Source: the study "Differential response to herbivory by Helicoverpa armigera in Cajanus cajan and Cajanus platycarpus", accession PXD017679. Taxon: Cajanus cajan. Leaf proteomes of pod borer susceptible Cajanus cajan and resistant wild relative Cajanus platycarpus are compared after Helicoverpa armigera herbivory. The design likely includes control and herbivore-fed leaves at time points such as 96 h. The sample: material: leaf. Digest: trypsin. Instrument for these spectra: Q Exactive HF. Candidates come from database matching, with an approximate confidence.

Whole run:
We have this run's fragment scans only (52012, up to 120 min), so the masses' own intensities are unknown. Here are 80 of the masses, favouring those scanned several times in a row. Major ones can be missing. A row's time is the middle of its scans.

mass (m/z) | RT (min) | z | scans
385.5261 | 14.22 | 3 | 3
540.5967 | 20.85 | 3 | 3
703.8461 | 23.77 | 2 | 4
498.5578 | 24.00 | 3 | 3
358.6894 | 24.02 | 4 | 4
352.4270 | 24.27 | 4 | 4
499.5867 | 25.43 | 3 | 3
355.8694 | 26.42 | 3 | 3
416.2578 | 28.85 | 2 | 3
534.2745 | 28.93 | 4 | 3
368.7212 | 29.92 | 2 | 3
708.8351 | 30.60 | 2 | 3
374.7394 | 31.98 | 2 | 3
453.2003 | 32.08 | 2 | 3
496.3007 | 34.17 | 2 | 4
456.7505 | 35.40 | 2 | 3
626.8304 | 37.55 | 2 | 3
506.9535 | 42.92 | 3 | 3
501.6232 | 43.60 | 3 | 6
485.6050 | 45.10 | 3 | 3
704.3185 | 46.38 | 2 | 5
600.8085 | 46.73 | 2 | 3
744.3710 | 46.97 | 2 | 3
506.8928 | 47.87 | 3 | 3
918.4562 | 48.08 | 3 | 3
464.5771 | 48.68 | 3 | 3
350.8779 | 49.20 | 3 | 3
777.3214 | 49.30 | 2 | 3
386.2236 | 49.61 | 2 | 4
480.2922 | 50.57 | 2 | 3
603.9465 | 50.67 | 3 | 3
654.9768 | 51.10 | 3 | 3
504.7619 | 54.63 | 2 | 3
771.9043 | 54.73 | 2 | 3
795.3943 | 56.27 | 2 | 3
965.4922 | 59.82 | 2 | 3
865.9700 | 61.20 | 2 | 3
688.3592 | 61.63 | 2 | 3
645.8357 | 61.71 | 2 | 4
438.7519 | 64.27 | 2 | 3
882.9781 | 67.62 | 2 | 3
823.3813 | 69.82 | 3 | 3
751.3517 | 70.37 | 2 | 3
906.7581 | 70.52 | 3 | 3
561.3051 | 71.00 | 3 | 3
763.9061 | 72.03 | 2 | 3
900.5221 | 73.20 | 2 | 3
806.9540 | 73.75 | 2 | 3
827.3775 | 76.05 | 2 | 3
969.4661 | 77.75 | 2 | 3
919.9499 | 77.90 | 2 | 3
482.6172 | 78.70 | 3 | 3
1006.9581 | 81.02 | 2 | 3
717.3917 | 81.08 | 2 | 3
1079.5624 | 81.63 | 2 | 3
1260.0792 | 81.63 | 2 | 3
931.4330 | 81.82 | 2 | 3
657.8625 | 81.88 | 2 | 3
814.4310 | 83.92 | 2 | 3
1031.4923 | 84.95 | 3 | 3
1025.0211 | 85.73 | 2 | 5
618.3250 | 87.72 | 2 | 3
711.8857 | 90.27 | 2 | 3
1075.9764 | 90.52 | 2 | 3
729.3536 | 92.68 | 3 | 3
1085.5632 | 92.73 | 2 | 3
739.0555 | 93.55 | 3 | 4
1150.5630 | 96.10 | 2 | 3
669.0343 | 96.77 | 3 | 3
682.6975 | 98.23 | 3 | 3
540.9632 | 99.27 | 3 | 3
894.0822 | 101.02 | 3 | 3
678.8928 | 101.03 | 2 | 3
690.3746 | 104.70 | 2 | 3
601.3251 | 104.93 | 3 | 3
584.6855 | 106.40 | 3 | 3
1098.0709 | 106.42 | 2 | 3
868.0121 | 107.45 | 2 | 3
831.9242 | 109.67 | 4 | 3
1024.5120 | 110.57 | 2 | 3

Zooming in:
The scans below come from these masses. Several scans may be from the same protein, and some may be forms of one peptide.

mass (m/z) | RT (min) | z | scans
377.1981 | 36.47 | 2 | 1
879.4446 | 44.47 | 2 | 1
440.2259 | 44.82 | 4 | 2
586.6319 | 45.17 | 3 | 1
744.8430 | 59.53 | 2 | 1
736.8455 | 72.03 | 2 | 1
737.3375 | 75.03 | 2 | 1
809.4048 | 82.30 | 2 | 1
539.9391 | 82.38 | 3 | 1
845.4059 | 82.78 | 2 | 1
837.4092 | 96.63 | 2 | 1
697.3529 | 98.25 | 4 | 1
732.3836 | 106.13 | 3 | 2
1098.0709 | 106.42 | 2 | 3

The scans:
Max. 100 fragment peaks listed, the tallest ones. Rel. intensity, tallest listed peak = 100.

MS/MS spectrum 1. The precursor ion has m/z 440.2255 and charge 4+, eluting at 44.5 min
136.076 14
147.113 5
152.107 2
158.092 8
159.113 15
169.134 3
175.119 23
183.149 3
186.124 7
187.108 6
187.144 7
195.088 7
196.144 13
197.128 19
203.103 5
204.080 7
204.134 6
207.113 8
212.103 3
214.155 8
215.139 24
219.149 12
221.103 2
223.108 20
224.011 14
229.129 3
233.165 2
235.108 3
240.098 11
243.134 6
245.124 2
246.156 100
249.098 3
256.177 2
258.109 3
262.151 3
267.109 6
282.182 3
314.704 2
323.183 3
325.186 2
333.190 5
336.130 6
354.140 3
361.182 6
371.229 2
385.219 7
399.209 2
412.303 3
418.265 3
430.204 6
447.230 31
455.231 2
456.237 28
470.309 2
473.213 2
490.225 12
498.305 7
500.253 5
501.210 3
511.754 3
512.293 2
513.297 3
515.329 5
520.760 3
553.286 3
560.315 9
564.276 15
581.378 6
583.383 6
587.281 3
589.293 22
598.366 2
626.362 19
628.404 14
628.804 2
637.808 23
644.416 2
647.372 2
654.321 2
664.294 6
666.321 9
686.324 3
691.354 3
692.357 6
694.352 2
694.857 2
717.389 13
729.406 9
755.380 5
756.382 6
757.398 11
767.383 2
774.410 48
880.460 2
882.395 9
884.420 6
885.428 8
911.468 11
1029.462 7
Best match: LEQIFSEHGKVEDAR, probability 99%
Assignments: 158.092 -> y1-NH3, 175.119 -> y1, 186.124 -> int(GK), 195.088 -> int(HG), 207.113 -> int(FS-CO), 215.139 -> a2, 229.129 -> y2-NH3, 235.108 -> int(FS), 240.098 -> int(EQ-H2O), 243.134 -> b2, 246.156 -> y2, 249.098 -> int(EH-H2O), 258.109 -> int(EQ), 267.109 -> int(EH), 323.183 -> int(HGK), 336.130 -> int(SEH-H2O), 354.140 -> int(SEH), 361.182 -> y3, 447.230 -> y8-H2O++, 456.237 -> y8++, 490.225 -> y4, 501.210 -> int(FSEH), 511.754 -> y9-H2O++, 520.760 -> y9++, 564.276 -> y10++, 589.293 -> y5, 628.804 -> y11-H2O++, 637.808 -> y11++, 694.352 -> y12++, 694.857 -> y12++ isotope, 717.389 -> y6, 774.410 -> y7, 911.468 -> y8

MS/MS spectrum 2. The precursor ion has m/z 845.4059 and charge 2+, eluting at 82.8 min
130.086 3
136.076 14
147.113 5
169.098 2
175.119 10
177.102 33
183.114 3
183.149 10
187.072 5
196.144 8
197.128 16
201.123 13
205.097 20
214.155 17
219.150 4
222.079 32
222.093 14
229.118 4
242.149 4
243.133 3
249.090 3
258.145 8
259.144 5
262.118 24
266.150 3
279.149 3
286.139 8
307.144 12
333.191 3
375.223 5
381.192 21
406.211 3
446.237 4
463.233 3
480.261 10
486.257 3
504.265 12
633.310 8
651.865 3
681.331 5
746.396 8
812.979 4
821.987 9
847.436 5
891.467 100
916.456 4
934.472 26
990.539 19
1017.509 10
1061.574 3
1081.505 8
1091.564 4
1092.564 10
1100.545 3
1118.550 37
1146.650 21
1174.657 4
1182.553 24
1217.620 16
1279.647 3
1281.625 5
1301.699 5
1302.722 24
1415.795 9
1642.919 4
Best match: GFGFVTM(+15.99)STLEEVEK, probability 99%
Assignments: 130.086 -> y1-NH3, 147.113 -> y1, 177.102 -> a2, 205.097 -> b2, 258.145 -> y2-H2O, 262.118 -> b3, 375.223 -> y3, 486.257 -> y4-H2O, 504.265 -> y4, 633.310 -> y5, 746.396 -> y6, 847.436 -> y7, 916.456 -> y8-H2O, 934.472 -> y8, 1017.509 -> y9-CH4SO, 1081.505 -> y9, 1118.550 -> y10-CH4SO, 1182.553 -> y10, 1217.620 -> y11-CH4SO, 1281.625 -> y11

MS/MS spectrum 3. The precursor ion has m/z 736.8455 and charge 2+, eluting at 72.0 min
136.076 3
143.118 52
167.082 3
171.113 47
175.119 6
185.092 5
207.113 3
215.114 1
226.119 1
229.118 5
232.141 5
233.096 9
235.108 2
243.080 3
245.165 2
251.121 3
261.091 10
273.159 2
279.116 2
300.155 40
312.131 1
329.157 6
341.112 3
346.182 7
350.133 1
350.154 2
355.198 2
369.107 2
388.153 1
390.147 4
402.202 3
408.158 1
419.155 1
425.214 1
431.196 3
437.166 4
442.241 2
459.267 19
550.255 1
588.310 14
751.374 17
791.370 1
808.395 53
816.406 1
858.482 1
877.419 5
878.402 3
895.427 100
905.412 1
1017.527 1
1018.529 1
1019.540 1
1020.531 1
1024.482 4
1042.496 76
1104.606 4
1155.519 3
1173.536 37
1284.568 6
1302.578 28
Best match: AVEMFSGYELNGR, probability 99%
Assignments: 136.076 -> imm(Y), 143.118 -> a2, 171.113 -> b2, 175.119 -> y1, 207.113 -> int(FS-CO), 215.114 -> y2-NH3, 229.118 -> int(VE), 232.141 -> y2, 233.096 -> int(EM-CO), 235.108 -> int(FS), 243.080 -> int(EM-H2O), 251.121 -> int(MF-CO), 261.091 -> int(EM), 279.116 -> int(MF), 300.155 -> b3, 329.157 -> y3-NH3, 346.182 -> y3, 350.133 -> int(GYE), 390.147 -> int(EMF-H2O), 408.158 -> int(EMF), 431.196 -> b4, 437.166 -> int(SGYE), 442.241 -> y4-NH3, 459.267 -> y4, 588.310 -> y5, 751.374 -> y6, 791.370 -> y7-NH3, 808.395 -> y7, 877.419 -> y8-H2O, 878.402 -> y8-NH3, 895.427 -> y8, 1024.482 -> y9-H2O, 1042.496 -> y9, 1155.519 -> y10-H2O, 1173.536 -> y10, 1284.568 -> y11-H2O, 1302.578 -> y11

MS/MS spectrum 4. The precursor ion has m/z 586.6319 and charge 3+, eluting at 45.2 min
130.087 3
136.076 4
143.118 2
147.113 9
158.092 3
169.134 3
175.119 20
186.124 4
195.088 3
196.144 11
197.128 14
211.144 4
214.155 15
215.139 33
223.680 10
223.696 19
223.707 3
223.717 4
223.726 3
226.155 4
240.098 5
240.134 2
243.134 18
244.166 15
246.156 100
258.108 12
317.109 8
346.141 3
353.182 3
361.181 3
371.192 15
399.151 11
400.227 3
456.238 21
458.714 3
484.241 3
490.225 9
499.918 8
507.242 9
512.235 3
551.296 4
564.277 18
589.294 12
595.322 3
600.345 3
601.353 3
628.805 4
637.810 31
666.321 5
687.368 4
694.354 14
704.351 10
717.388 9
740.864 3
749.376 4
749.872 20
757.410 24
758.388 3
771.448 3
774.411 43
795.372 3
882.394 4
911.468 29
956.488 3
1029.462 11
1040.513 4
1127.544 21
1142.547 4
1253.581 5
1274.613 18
The same neutral mass as scan 1, at another charge. Recurring here: scan 1's y5, y6, y7, y8, y8++, y10++, y11++ and y12++.
Best match: LEQIFSEHGKVEDAR, probability 99%
Assignments: 158.092 -> y1-NH3, 175.119 -> y1, 186.124 -> int(GK), 195.088 -> int(HG), 215.139 -> a2, 240.098 -> int(EQ-H2O), 243.134 -> b2, 246.156 -> y2, 258.108 -> int(EQ), 353.182 -> b3-H2O, 361.181 -> y3, 371.192 -> b3, 456.238 -> y8++, 490.225 -> y4, 564.277 -> y10++, 589.294 -> y5, 628.805 -> y11-H2O++, 637.810 -> y11++, 694.354 -> y12++, 717.388 -> y6, 749.376 -> y13-H2O++, 749.872 -> y13-NH3++, 758.388 -> y13++, 774.411 -> y7, 911.468 -> y8, 1040.513 -> y9, 1127.544 -> y10, 1274.613 -> y11

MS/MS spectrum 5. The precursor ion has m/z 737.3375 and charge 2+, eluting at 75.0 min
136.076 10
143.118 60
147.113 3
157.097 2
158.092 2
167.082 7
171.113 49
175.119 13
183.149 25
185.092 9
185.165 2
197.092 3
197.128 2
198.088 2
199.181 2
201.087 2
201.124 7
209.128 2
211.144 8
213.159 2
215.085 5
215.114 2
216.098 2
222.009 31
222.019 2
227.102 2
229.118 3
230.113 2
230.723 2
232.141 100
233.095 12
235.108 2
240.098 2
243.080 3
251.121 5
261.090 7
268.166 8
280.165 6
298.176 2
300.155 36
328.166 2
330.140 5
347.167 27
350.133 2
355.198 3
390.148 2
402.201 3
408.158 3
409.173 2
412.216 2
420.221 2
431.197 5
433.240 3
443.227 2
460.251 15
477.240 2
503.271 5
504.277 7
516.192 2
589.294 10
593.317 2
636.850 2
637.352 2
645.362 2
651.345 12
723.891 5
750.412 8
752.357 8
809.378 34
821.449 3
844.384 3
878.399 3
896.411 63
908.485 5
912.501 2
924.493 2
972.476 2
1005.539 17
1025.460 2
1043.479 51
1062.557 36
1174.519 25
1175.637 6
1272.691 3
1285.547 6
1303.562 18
Relative to scan 3, this peptide measures about 0.98 Da heavier. Shared peaks include that scan's b2, b3, b4, y1 and y2. Moved by the same mass: scan 3's y3 to 347.167, y4 to 460.251, y5 to 589.294, y6 to 752.357, y7 to 809.378.
Best match: AVEMFSGYELN(+0.98)GR, probability 99%
Assignments: 136.076 -> imm(Y), 143.118 -> a2, 158.092 -> y1-NH3, 171.113 -> b2, 175.119 -> y1, 201.124 -> int(VE-CO), 215.114 -> y2-NH3, 229.118 -> int(VE), 232.141 -> y2, 233.095 -> int(EM-CO), 235.108 -> int(FS), 243.080 -> int(EM-H2O), 261.090 -> int(EM), 300.155 -> b3, 330.140 -> y3-NH3, 347.167 -> y3, 350.133 -> int(GYE), 390.148 -> int(EMF-H2O), 408.158 -> int(EMF), 431.197 -> b4, 443.227 -> y4-NH3, 460.251 -> y4, 589.294 -> y5, 752.357 -> y6, 809.378 -> y7, 878.399 -> y8-H2O, 896.411 -> y8, 1025.460 -> y9-H2O, 1043.479 -> y9, 1174.519 -> y10, 1285.547 -> y11-H2O, 1303.562 -> y11

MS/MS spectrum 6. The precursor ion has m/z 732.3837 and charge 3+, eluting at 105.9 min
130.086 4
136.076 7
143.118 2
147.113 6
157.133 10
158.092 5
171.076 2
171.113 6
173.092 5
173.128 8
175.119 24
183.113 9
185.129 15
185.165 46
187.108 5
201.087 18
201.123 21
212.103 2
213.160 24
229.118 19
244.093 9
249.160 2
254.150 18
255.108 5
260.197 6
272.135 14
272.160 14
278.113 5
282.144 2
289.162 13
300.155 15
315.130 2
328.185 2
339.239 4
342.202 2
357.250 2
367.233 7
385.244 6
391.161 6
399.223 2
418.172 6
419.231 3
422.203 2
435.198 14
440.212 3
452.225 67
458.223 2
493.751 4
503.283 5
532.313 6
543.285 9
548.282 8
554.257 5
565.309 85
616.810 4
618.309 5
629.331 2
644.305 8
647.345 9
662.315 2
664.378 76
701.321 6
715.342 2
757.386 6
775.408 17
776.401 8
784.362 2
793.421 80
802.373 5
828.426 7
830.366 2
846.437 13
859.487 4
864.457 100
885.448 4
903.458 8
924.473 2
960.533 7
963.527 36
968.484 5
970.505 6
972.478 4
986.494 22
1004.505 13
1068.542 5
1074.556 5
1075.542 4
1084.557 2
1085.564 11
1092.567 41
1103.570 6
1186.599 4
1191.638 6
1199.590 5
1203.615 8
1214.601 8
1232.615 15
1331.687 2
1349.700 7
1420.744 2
Best match: LASLFDQAGTVEVAEVIYNR, probability 99%
Assignments: 136.076 -> imm(Y), 143.118 -> int(VA-CO), 157.133 -> a2, 158.092 -> y1-NH3, 171.113 -> int(VA), 173.092 -> int(AE-CO), 173.128 -> int(SL-CO), 175.119 -> y1, 183.113 -> int(SL-H2O), 185.129 -> b2, 201.087 -> int(AE), 201.123 -> int(SL), 229.118 -> int(VE), 244.093 -> int(DQ), 254.150 -> b3-H2O, 272.135 -> y2-NH3, 272.160 -> b3, 278.113 -> int(YN), 282.144 -> int(EVA-H2O), 289.162 -> y2, 300.155 -> int(EVA), 315.130 -> int(DQA), 328.185 -> int(VEV), 342.202 -> int(EVI), 357.250 -> a4, 367.233 -> b4-H2O, 385.244 -> b4, 391.161 -> int(FDQ), 399.223 -> int(VEVA), 419.231 -> int(ASLF), 435.198 -> y3-NH3, 452.225 -> y3, 532.313 -> b5, 548.282 -> y4-NH3, 565.309 -> y4, 629.331 -> b6-H2O, 647.345 -> b6, 664.378 -> y5, 757.386 -> b7-H2O, 776.401 -> y6-NH3, 793.421 -> y6, 828.426 -> b8-H2O, 846.437 -> b8, 864.457 -> y7, 885.448 -> b9-H2O, 903.458 -> b9, 963.527 -> y8, 986.494 -> b10-H2O, 1004.505 -> b10, 1074.556 -> y9-H2O, 1075.542 -> y9-NH3, 1085.564 -> b11-H2O, 1092.567 -> y9, 1103.570 -> b11, 1191.638 -> y10, 1214.601 -> b12-H2O, 1232.615 -> b12, 1331.687 -> b13, 1349.700 -> y12, 1420.744 -> y13
Likely also present: LVVSTSSSLLHTAVDLVNETKLDNEIK (4+, m/z 732.15): 147.113 -> y1, 213.160 -> b2, 260.197 -> y2, 503.283 -> y4, 618.309 -> y5, 859.487 -> y7, 960.533 -> y8, 1203.615 -> y10

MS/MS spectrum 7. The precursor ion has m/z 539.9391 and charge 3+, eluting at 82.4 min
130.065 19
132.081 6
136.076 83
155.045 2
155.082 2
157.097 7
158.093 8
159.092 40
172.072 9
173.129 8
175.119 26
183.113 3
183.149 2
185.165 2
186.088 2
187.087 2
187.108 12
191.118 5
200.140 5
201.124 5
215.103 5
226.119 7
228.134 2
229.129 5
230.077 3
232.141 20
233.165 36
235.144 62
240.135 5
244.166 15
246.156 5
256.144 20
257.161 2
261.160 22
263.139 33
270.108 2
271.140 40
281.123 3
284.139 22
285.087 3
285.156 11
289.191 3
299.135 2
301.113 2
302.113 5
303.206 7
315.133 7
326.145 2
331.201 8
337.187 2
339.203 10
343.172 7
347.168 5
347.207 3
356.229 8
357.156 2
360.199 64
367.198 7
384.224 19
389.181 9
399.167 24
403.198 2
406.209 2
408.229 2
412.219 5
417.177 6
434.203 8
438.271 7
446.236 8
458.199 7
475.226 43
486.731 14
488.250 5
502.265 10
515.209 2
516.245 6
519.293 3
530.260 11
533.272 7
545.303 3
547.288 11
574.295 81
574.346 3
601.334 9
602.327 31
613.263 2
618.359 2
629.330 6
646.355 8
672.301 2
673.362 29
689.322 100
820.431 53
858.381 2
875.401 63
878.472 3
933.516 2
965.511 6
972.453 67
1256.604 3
Best match: VYVGNLPWDVDNAR, probability 99%
Assignments: 136.076 -> imm(Y), 157.097 -> int(VG), 158.093 -> y1-NH3, 159.092 -> imm(W), 172.072 -> int(GN), 175.119 -> y1, 186.088 -> int(NA), 187.108 -> int(DV-CO), 200.140 -> int(NL-CO), 215.103 -> int(DV), 228.134 -> int(NL), 229.129 -> y2-NH3, 230.077 -> int(DN), 235.144 -> a2, 246.156 -> y2, 256.144 -> int(PW-CO), 263.139 -> b2, 271.140 -> int(VGN), 284.139 -> int(PW), 285.156 -> int(GNL), 301.113 -> int(DNA), 302.113 -> int(WD), 343.172 -> y3-NH3, 360.199 -> y3, 384.224 -> int(VGNL), 399.167 -> int(PWD), 434.203 -> int(YVGN), 458.199 -> y4-NH3, 475.226 -> y4, 486.731 -> y8++, 516.245 -> b5-NH3, 533.272 -> b5, 574.295 -> y5, 613.263 -> int(PWDVD), 618.359 -> a6, 629.330 -> b6-NH3, 646.355 -> b6, 672.301 -> y6-NH3, 689.322 -> y6, 858.381 -> y7-NH3, 875.401 -> y7, 972.453 -> y8, 1256.604 -> y11
Likely also present: FLFAGVVDGR (2+, m/z 540.80): 232.141 -> y2, 261.160 -> b2, 347.168 -> y3, 408.229 -> b3, 446.236 -> y4, 545.303 -> y5, 602.327 -> y6, 673.362 -> y7, 820.431 -> y8, 933.516 -> y9

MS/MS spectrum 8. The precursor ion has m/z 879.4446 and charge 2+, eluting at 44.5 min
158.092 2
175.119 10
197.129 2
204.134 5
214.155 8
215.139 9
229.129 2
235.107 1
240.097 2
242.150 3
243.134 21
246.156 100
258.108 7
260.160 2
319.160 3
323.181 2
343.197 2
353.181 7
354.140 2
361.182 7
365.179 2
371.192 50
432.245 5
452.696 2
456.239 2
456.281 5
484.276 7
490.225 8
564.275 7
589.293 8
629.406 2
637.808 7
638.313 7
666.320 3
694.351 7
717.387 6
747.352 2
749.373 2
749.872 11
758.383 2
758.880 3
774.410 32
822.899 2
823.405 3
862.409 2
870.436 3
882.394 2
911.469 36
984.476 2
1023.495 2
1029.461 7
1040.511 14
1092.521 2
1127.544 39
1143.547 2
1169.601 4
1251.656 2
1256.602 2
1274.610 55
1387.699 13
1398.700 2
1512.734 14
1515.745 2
The same neutral mass as scan 4, at another charge. Recurring here: scan 4's y8++, y9, y10, y10++, y11, y11++, y12++ and y13++.
Best match: LEQIFSEHGKVEDAR, probability 99%
Assignments: 158.092 -> y1-NH3, 175.119 -> y1, 214.155 -> int(QI-CO), 215.139 -> a2, 229.129 -> y2-NH3, 235.107 -> int(FS), 240.097 -> int(EQ-H2O), 242.150 -> int(QI), 243.134 -> b2, 246.156 -> y2, 258.108 -> int(EQ), 323.181 -> int(HGK), 343.197 -> a3, 353.181 -> b3-H2O, 354.140 -> int(SEH), 361.182 -> y3, 371.192 -> b3, 456.239 -> y8++, 456.281 -> a4, 484.276 -> b4, 490.225 -> y4, 564.275 -> y10++, 589.293 -> y5, 637.808 -> y11++, 638.313 -> y11++ isotope, 694.351 -> y12++, 717.387 -> y6, 749.373 -> y13-H2O++, 749.872 -> y13-NH3++, 758.383 -> y13++, 758.880 -> y13++ isotope, 774.410 -> y7, 822.899 -> y14++, 823.405 -> y14++ isotope, 870.436 -> parent-H2O++, 911.469 -> y8, 984.476 -> b8, 1023.495 -> b9-H2O, 1040.511 -> y9, 1127.544 -> y10, 1169.601 -> b10, 1256.602 -> y11-H2O, 1274.610 -> y11, 1387.699 -> y12, 1512.734 -> b13, 1515.745 -> y13

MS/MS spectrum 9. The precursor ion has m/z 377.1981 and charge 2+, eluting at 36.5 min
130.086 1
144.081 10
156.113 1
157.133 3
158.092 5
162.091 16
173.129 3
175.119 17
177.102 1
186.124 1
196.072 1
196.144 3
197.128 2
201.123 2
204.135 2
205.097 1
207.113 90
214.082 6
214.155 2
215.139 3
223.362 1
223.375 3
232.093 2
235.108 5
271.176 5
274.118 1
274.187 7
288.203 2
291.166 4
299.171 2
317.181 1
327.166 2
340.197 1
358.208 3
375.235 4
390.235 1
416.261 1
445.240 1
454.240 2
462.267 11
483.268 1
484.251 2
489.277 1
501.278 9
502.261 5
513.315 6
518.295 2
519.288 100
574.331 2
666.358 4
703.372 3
Best match: SFGSSLR, probability 99%
Assignments: 158.092 -> y1-NH3, 173.129 -> int(SL-CO), 175.119 -> y1, 177.102 -> int(FG-CO), 201.123 -> int(SL), 205.097 -> int(FG), 207.113 -> a2, 214.082 -> int(GSS-H2O), 232.093 -> int(GSS), 235.108 -> b2, 271.176 -> y2-NH3, 274.118 -> b3-H2O, 288.203 -> y2, 358.208 -> y3-NH3, 375.235 -> y3, 445.240 -> y4-NH3, 462.267 -> y4, 501.278 -> y5-H2O, 502.261 -> y5-NH3, 519.288 -> y5, 666.358 -> y6

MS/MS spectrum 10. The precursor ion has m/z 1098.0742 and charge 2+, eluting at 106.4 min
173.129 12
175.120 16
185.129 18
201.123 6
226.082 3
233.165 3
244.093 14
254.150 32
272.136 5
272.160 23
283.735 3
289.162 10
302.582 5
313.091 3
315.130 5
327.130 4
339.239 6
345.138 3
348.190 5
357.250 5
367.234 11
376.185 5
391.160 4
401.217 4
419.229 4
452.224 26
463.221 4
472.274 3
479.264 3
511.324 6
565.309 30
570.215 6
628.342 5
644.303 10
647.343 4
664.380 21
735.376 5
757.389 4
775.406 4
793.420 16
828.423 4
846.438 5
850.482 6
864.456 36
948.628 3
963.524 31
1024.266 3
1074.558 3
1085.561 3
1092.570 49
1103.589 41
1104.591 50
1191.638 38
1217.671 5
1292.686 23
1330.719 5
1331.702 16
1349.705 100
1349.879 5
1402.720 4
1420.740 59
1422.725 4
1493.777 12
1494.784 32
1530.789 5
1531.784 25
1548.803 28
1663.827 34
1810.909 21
Same neutral mass as scan 6, in a different charge state. Recurring here: scan 6's y5, y6, y7, y8, y9, y10, y12 and y13.
Best match: LASLFDQAGTVEVAEVIYNR, probability 99%
Assignments: 173.129 -> int(SL-CO), 175.120 -> y1, 185.129 -> b2, 201.123 -> int(SL), 244.093 -> int(DQ), 254.150 -> b3-H2O, 272.136 -> y2-NH3, 272.160 -> b3, 289.162 -> y2, 315.130 -> int(DQA), 348.190 -> int(SLF), 367.234 -> b4-H2O, 376.185 -> int(LFD), 391.160 -> int(FDQ), 419.229 -> int(ASLF), 452.224 -> y3, 463.221 -> int(SLFD), 565.309 -> y4, 647.343 -> b6, 664.380 -> y5, 757.389 -> b7-H2O, 775.406 -> b7, 793.420 -> y6, 828.423 -> b8-H2O, 846.438 -> b8, 864.456 -> y7, 963.524 -> y8, 1074.558 -> y9-H2O, 1085.561 -> b11-H2O, 1092.570 -> y9, 1103.589 -> b11, 1104.591 -> b11 isotope, 1191.638 -> y10, 1292.686 -> y11, 1331.702 -> b13, 1349.705 -> y12, 1402.720 -> b14, 1420.740 -> y13, 1530.789 -> y14-H2O, 1531.784 -> b15, 1548.803 -> y14, 1663.827 -> y15, 1810.909 -> y16

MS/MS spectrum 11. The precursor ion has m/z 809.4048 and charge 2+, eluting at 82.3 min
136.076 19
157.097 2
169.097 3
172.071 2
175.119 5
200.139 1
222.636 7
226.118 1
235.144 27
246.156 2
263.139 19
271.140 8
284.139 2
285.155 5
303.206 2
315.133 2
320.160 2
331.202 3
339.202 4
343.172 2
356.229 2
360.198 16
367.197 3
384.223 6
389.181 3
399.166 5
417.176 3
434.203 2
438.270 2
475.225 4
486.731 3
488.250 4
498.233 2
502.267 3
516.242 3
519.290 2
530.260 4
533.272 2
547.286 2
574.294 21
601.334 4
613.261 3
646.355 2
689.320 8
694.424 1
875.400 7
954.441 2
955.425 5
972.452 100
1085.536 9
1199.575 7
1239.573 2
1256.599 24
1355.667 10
The same neutral mass as scan 7, in a different charge state and at about the same time. The peaks in common include that scan's y3, y4, y5, y6, y7, y8, y8++ and y11.
Best match: VYVGNLPWDVDNAR, probability 99%
Assignments: 136.076 -> imm(Y), 157.097 -> int(VG), 172.071 -> int(GN), 175.119 -> y1, 235.144 -> a2, 246.156 -> y2, 263.139 -> b2, 271.140 -> int(VGN), 284.139 -> int(PW), 285.155 -> int(GNL), 320.160 -> int(YVG), 343.172 -> y3-NH3, 360.198 -> y3, 384.223 -> int(VGNL), 399.166 -> int(PWD), 434.203 -> int(YVGN), 475.225 -> y4, 486.731 -> y8++, 498.233 -> int(PWDV), 516.242 -> b5-NH3, 533.272 -> b5, 574.294 -> y5, 613.261 -> int(PWDVD), 646.355 -> b6, 689.320 -> y6, 875.400 -> y7, 954.441 -> y8-H2O, 955.425 -> y8-NH3, 972.452 -> y8, 1085.536 -> y9, 1199.575 -> y10, 1239.573 -> y11-NH3, 1256.599 -> y11, 1355.667 -> y12

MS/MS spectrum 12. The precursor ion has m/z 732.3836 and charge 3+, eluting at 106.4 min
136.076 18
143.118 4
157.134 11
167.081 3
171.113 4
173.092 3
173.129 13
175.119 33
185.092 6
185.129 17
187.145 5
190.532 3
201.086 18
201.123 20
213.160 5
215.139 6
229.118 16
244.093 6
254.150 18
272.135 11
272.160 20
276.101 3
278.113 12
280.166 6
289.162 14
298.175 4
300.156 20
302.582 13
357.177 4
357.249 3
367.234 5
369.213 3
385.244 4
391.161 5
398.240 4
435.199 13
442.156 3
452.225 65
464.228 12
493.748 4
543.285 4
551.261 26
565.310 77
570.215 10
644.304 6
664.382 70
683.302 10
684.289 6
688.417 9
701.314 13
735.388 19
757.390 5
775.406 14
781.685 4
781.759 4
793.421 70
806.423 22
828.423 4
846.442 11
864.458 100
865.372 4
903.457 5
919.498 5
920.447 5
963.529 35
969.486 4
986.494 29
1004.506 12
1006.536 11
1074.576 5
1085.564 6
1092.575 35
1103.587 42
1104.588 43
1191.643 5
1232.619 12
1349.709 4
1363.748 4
Same precursor as scan 6. Shared peaks include scan 6's y4, y5, y6, y7, y8, y9, y10 and y12.
Best match: LASLFDQAGTVEVAEVIYNR, probability 99%
Assignments: 136.076 -> imm(Y), 143.118 -> int(VA-CO), 157.134 -> a2, 171.113 -> int(VA), 173.092 -> int(AE-CO), 173.129 -> int(SL-CO), 175.119 -> y1, 185.129 -> b2, 201.086 -> int(AE), 201.123 -> int(SL), 213.160 -> int(VI), 229.118 -> int(VE), 254.150 -> b3-H2O, 272.135 -> y2-NH3, 272.160 -> b3, 278.113 -> int(YN), 289.162 -> y2, 300.156 -> int(EVA), 357.249 -> a4, 367.234 -> b4-H2O, 385.244 -> b4, 391.161 -> int(FDQ), 435.199 -> y3-NH3, 452.225 -> y3, 565.310 -> y4, 664.382 -> y5, 757.390 -> b7-H2O, 775.406 -> b7, 793.421 -> y6, 828.423 -> b8-H2O, 846.442 -> b8, 864.458 -> y7, 903.457 -> b9, 963.529 -> y8, 986.494 -> b10-H2O, 1004.506 -> b10, 1085.564 -> b11-H2O, 1092.575 -> y9, 1191.643 -> y10, 1232.619 -> b12, 1349.709 -> y12
Likely also present: ENTDQIYNIPSLAALSSAMR (3+, m/z 732.03): 244.093 -> b2, 464.228 -> y4, 551.261 -> y5, 701.314 -> b6, 735.388 -> y7, 806.423 -> y8, 919.498 -> y9, 1006.536 -> y10, 1103.587 -> y11

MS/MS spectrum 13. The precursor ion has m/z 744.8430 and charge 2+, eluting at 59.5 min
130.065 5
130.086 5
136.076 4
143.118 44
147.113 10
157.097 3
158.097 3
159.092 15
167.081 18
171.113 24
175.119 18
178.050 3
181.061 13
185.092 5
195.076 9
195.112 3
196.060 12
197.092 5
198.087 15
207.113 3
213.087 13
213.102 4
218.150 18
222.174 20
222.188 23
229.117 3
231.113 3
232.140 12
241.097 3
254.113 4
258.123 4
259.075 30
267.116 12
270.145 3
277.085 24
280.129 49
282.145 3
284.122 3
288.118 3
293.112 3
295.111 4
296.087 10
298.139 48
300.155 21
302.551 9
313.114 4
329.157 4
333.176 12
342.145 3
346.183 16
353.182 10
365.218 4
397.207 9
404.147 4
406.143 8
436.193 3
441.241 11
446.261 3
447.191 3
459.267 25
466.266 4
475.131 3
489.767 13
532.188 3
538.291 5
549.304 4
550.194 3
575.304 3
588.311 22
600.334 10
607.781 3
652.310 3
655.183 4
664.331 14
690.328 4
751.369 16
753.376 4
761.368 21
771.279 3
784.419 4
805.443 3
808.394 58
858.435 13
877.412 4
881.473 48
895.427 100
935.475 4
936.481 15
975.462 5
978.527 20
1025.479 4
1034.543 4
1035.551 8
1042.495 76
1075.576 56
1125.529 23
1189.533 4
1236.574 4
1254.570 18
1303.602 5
Against scan 3, this peptide measures about 15.99 Da heavier. Shared peaks include scan 3's y2, y3, y4, y5, y6, y7, y8 and y9. Shifted by that mass: that scan's b4 to 447.191, y10 to 1189.533.
Best match: AVEM(+15.99)FSGYELNGR, probability 99%
Assignments: 136.076 -> imm(Y), 143.118 -> a2, 171.113 -> b2, 175.119 -> y1, 232.140 -> y2, 282.145 -> b3-H2O, 300.155 -> b3, 329.157 -> y3-NH3, 346.183 -> y3, 447.191 -> b4, 459.267 -> y4, 588.311 -> y5, 751.369 -> y6, 808.394 -> y7, 877.412 -> y8-H2O, 895.427 -> y8, 1042.495 -> y9, 1125.529 -> y10-CH4SO, 1189.533 -> y10, 1254.570 -> y11-CH4SO

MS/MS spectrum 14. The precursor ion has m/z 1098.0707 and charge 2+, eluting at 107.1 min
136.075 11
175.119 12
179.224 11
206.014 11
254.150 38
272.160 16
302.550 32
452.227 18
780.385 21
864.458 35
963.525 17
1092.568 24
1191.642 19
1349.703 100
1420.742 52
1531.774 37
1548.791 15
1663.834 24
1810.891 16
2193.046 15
Same neutral mass as scan 12, at another charge. Shared peaks include scan 12's b3, y1, y3, y7, y8, y9, y10 and y12.
Best match: LASLFDQAGTVEVAEVIYNR, probability 99%
Assignments: 136.075 -> imm(Y), 175.119 -> y1, 254.150 -> b3-H2O, 272.160 -> b3, 452.227 -> y3, 864.458 -> y7, 963.525 -> y8, 1092.568 -> y9, 1191.642 -> y10, 1349.703 -> y12, 1420.742 -> y13, 1531.774 -> b15, 1548.791 -> y14, 1663.834 -> y15, 1810.891 -> y16

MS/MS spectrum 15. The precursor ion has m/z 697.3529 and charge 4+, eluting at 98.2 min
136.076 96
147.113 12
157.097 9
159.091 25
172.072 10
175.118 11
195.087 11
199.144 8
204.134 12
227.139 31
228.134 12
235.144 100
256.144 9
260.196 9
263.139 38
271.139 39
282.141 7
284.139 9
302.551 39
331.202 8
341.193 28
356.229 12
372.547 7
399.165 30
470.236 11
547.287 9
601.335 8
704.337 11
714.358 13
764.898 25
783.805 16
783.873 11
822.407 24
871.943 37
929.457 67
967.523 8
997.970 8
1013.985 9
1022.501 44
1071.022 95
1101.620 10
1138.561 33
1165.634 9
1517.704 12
Best match: VYVGNLPWDVDNARLEQIFSEHGK, probability 99%
Assignments: 136.076 -> imm(Y), 147.113 -> y1, 157.097 -> int(VG), 159.091 -> imm(W), 172.072 -> int(GN), 195.087 -> int(HG), 204.134 -> y2, 228.134 -> int(NL), 235.144 -> a2, 256.144 -> int(PW-CO), 263.139 -> b2, 271.139 -> int(VGN), 284.139 -> int(PW), 341.193 -> y3, 399.165 -> int(PWD), 470.236 -> y4, 704.337 -> y6, 714.358 -> y18+++, 764.898 -> y13++, 822.407 -> y14++, 871.943 -> y15++, 929.457 -> y16++, 1013.985 -> y17-NH3++, 1022.501 -> y17++, 1071.022 -> y18++

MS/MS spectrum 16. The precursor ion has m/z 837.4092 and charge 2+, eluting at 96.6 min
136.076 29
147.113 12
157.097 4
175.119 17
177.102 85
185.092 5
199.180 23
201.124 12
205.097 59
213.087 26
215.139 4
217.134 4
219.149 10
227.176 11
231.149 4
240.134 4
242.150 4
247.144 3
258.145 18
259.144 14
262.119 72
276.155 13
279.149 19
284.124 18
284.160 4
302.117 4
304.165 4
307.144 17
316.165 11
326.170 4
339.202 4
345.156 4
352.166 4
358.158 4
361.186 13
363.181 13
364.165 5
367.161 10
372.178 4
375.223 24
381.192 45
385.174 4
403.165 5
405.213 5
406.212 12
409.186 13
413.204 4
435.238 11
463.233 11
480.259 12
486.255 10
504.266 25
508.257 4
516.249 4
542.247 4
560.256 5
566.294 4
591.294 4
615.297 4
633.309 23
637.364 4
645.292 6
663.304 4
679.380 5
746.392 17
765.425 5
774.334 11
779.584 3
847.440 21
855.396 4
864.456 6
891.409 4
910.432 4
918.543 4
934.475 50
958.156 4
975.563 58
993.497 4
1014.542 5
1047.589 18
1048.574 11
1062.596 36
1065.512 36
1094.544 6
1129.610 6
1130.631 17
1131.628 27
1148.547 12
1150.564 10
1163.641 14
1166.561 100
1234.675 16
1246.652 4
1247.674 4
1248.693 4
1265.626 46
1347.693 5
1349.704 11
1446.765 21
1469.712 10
Relative to scan 2, this peptide measures about 15.99 Da lighter. The peaks in common include scan 2's b3, y1, y3, y4, y5, y6, y7 and y8. Shifted by that mass: scan 2's y9 to 1065.512, y10 to 1166.561, y11 to 1265.626.
Best match: GFGFVTMSTLEEVEK, probability 99%
Assignments: 147.113 -> y1, 177.102 -> a2, 201.124 -> int(VT), 205.097 -> b2, 215.139 -> int(TL), 219.149 -> int(FV-CO), 247.144 -> int(FV), 258.145 -> y2-H2O, 262.119 -> b3, 276.155 -> y2, 304.165 -> int(GFV), 352.166 -> int(FGF), 358.158 -> int(EEV), 372.178 -> int(LEE), 375.223 -> y3, 381.192 -> a4, 405.213 -> int(GFVT), 409.186 -> b4, 480.259 -> a5, 486.255 -> y4-H2O, 504.266 -> y4, 508.257 -> b5, 591.294 -> b6-H2O, 615.297 -> y5-H2O, 633.309 -> y5, 746.392 -> y6, 847.440 -> y7, 934.475 -> y8, 1065.512 -> y9, 1148.547 -> y10-H2O, 1166.561 -> y10, 1265.626 -> y11, 1469.712 -> y13

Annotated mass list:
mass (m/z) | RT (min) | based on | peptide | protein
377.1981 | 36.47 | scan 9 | SFGSSLR | RRM domain-containing protein (A0A151TE70)
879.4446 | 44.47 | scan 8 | LEQIFSEHGKVEDAR | RRM domain-containing protein (A0A151TE70)
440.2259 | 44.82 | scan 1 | LEQIFSEHGKVEDAR | RRM domain-containing protein (A0A151TE70)
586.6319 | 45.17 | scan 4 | LEQIFSEHGKVEDAR | RRM domain-containing protein (A0A151TE70)
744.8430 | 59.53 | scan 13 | AVEM(+15.99)FSGYELNGR | RRM domain-containing protein (A0A151TE70)
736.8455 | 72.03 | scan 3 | AVEMFSGYELNGR | RRM domain-containing protein (A0A151TE70)
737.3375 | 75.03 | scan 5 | AVEMFSGYELN(+0.98)GR | RRM domain-containing protein (A0A151TE70)
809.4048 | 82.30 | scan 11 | VYVGNLPWDVDNAR | RRM domain-containing protein (A0A151TE70)
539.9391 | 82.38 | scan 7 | VYVGNLPWDVDNAR | RRM domain-containing protein (A0A151TE70)
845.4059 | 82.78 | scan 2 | GFGFVTM(+15.99)STLEEVEK | RRM domain-containing protein (A0A151TE70)
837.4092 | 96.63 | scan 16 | GFGFVTMSTLEEVEK | RRM domain-containing protein (A0A151TE70)
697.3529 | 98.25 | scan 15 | VYVGNLPWDVDNARLEQIFSEHGK | RRM domain-containing protein (A0A151TE70)
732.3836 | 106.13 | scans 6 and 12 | LASLFDQAGTVEVAEVIYNR | RRM domain-containing protein (A0A151TE70)
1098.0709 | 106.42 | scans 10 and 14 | LASLFDQAGTVEVAEVIYNR | RRM domain-containing protein (A0A151TE70)

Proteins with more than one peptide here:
- Scans 1, 2, 3, 4, 5, 6, 7, 8, 9, 10, 11, 12, 13, 14, 15 and 16: 7 peptides of RRM domain-containing protein (KK1_011575, A0A151TE70). These scans cover residues 116-135, 142-169 and 192-227 of its 282 residues.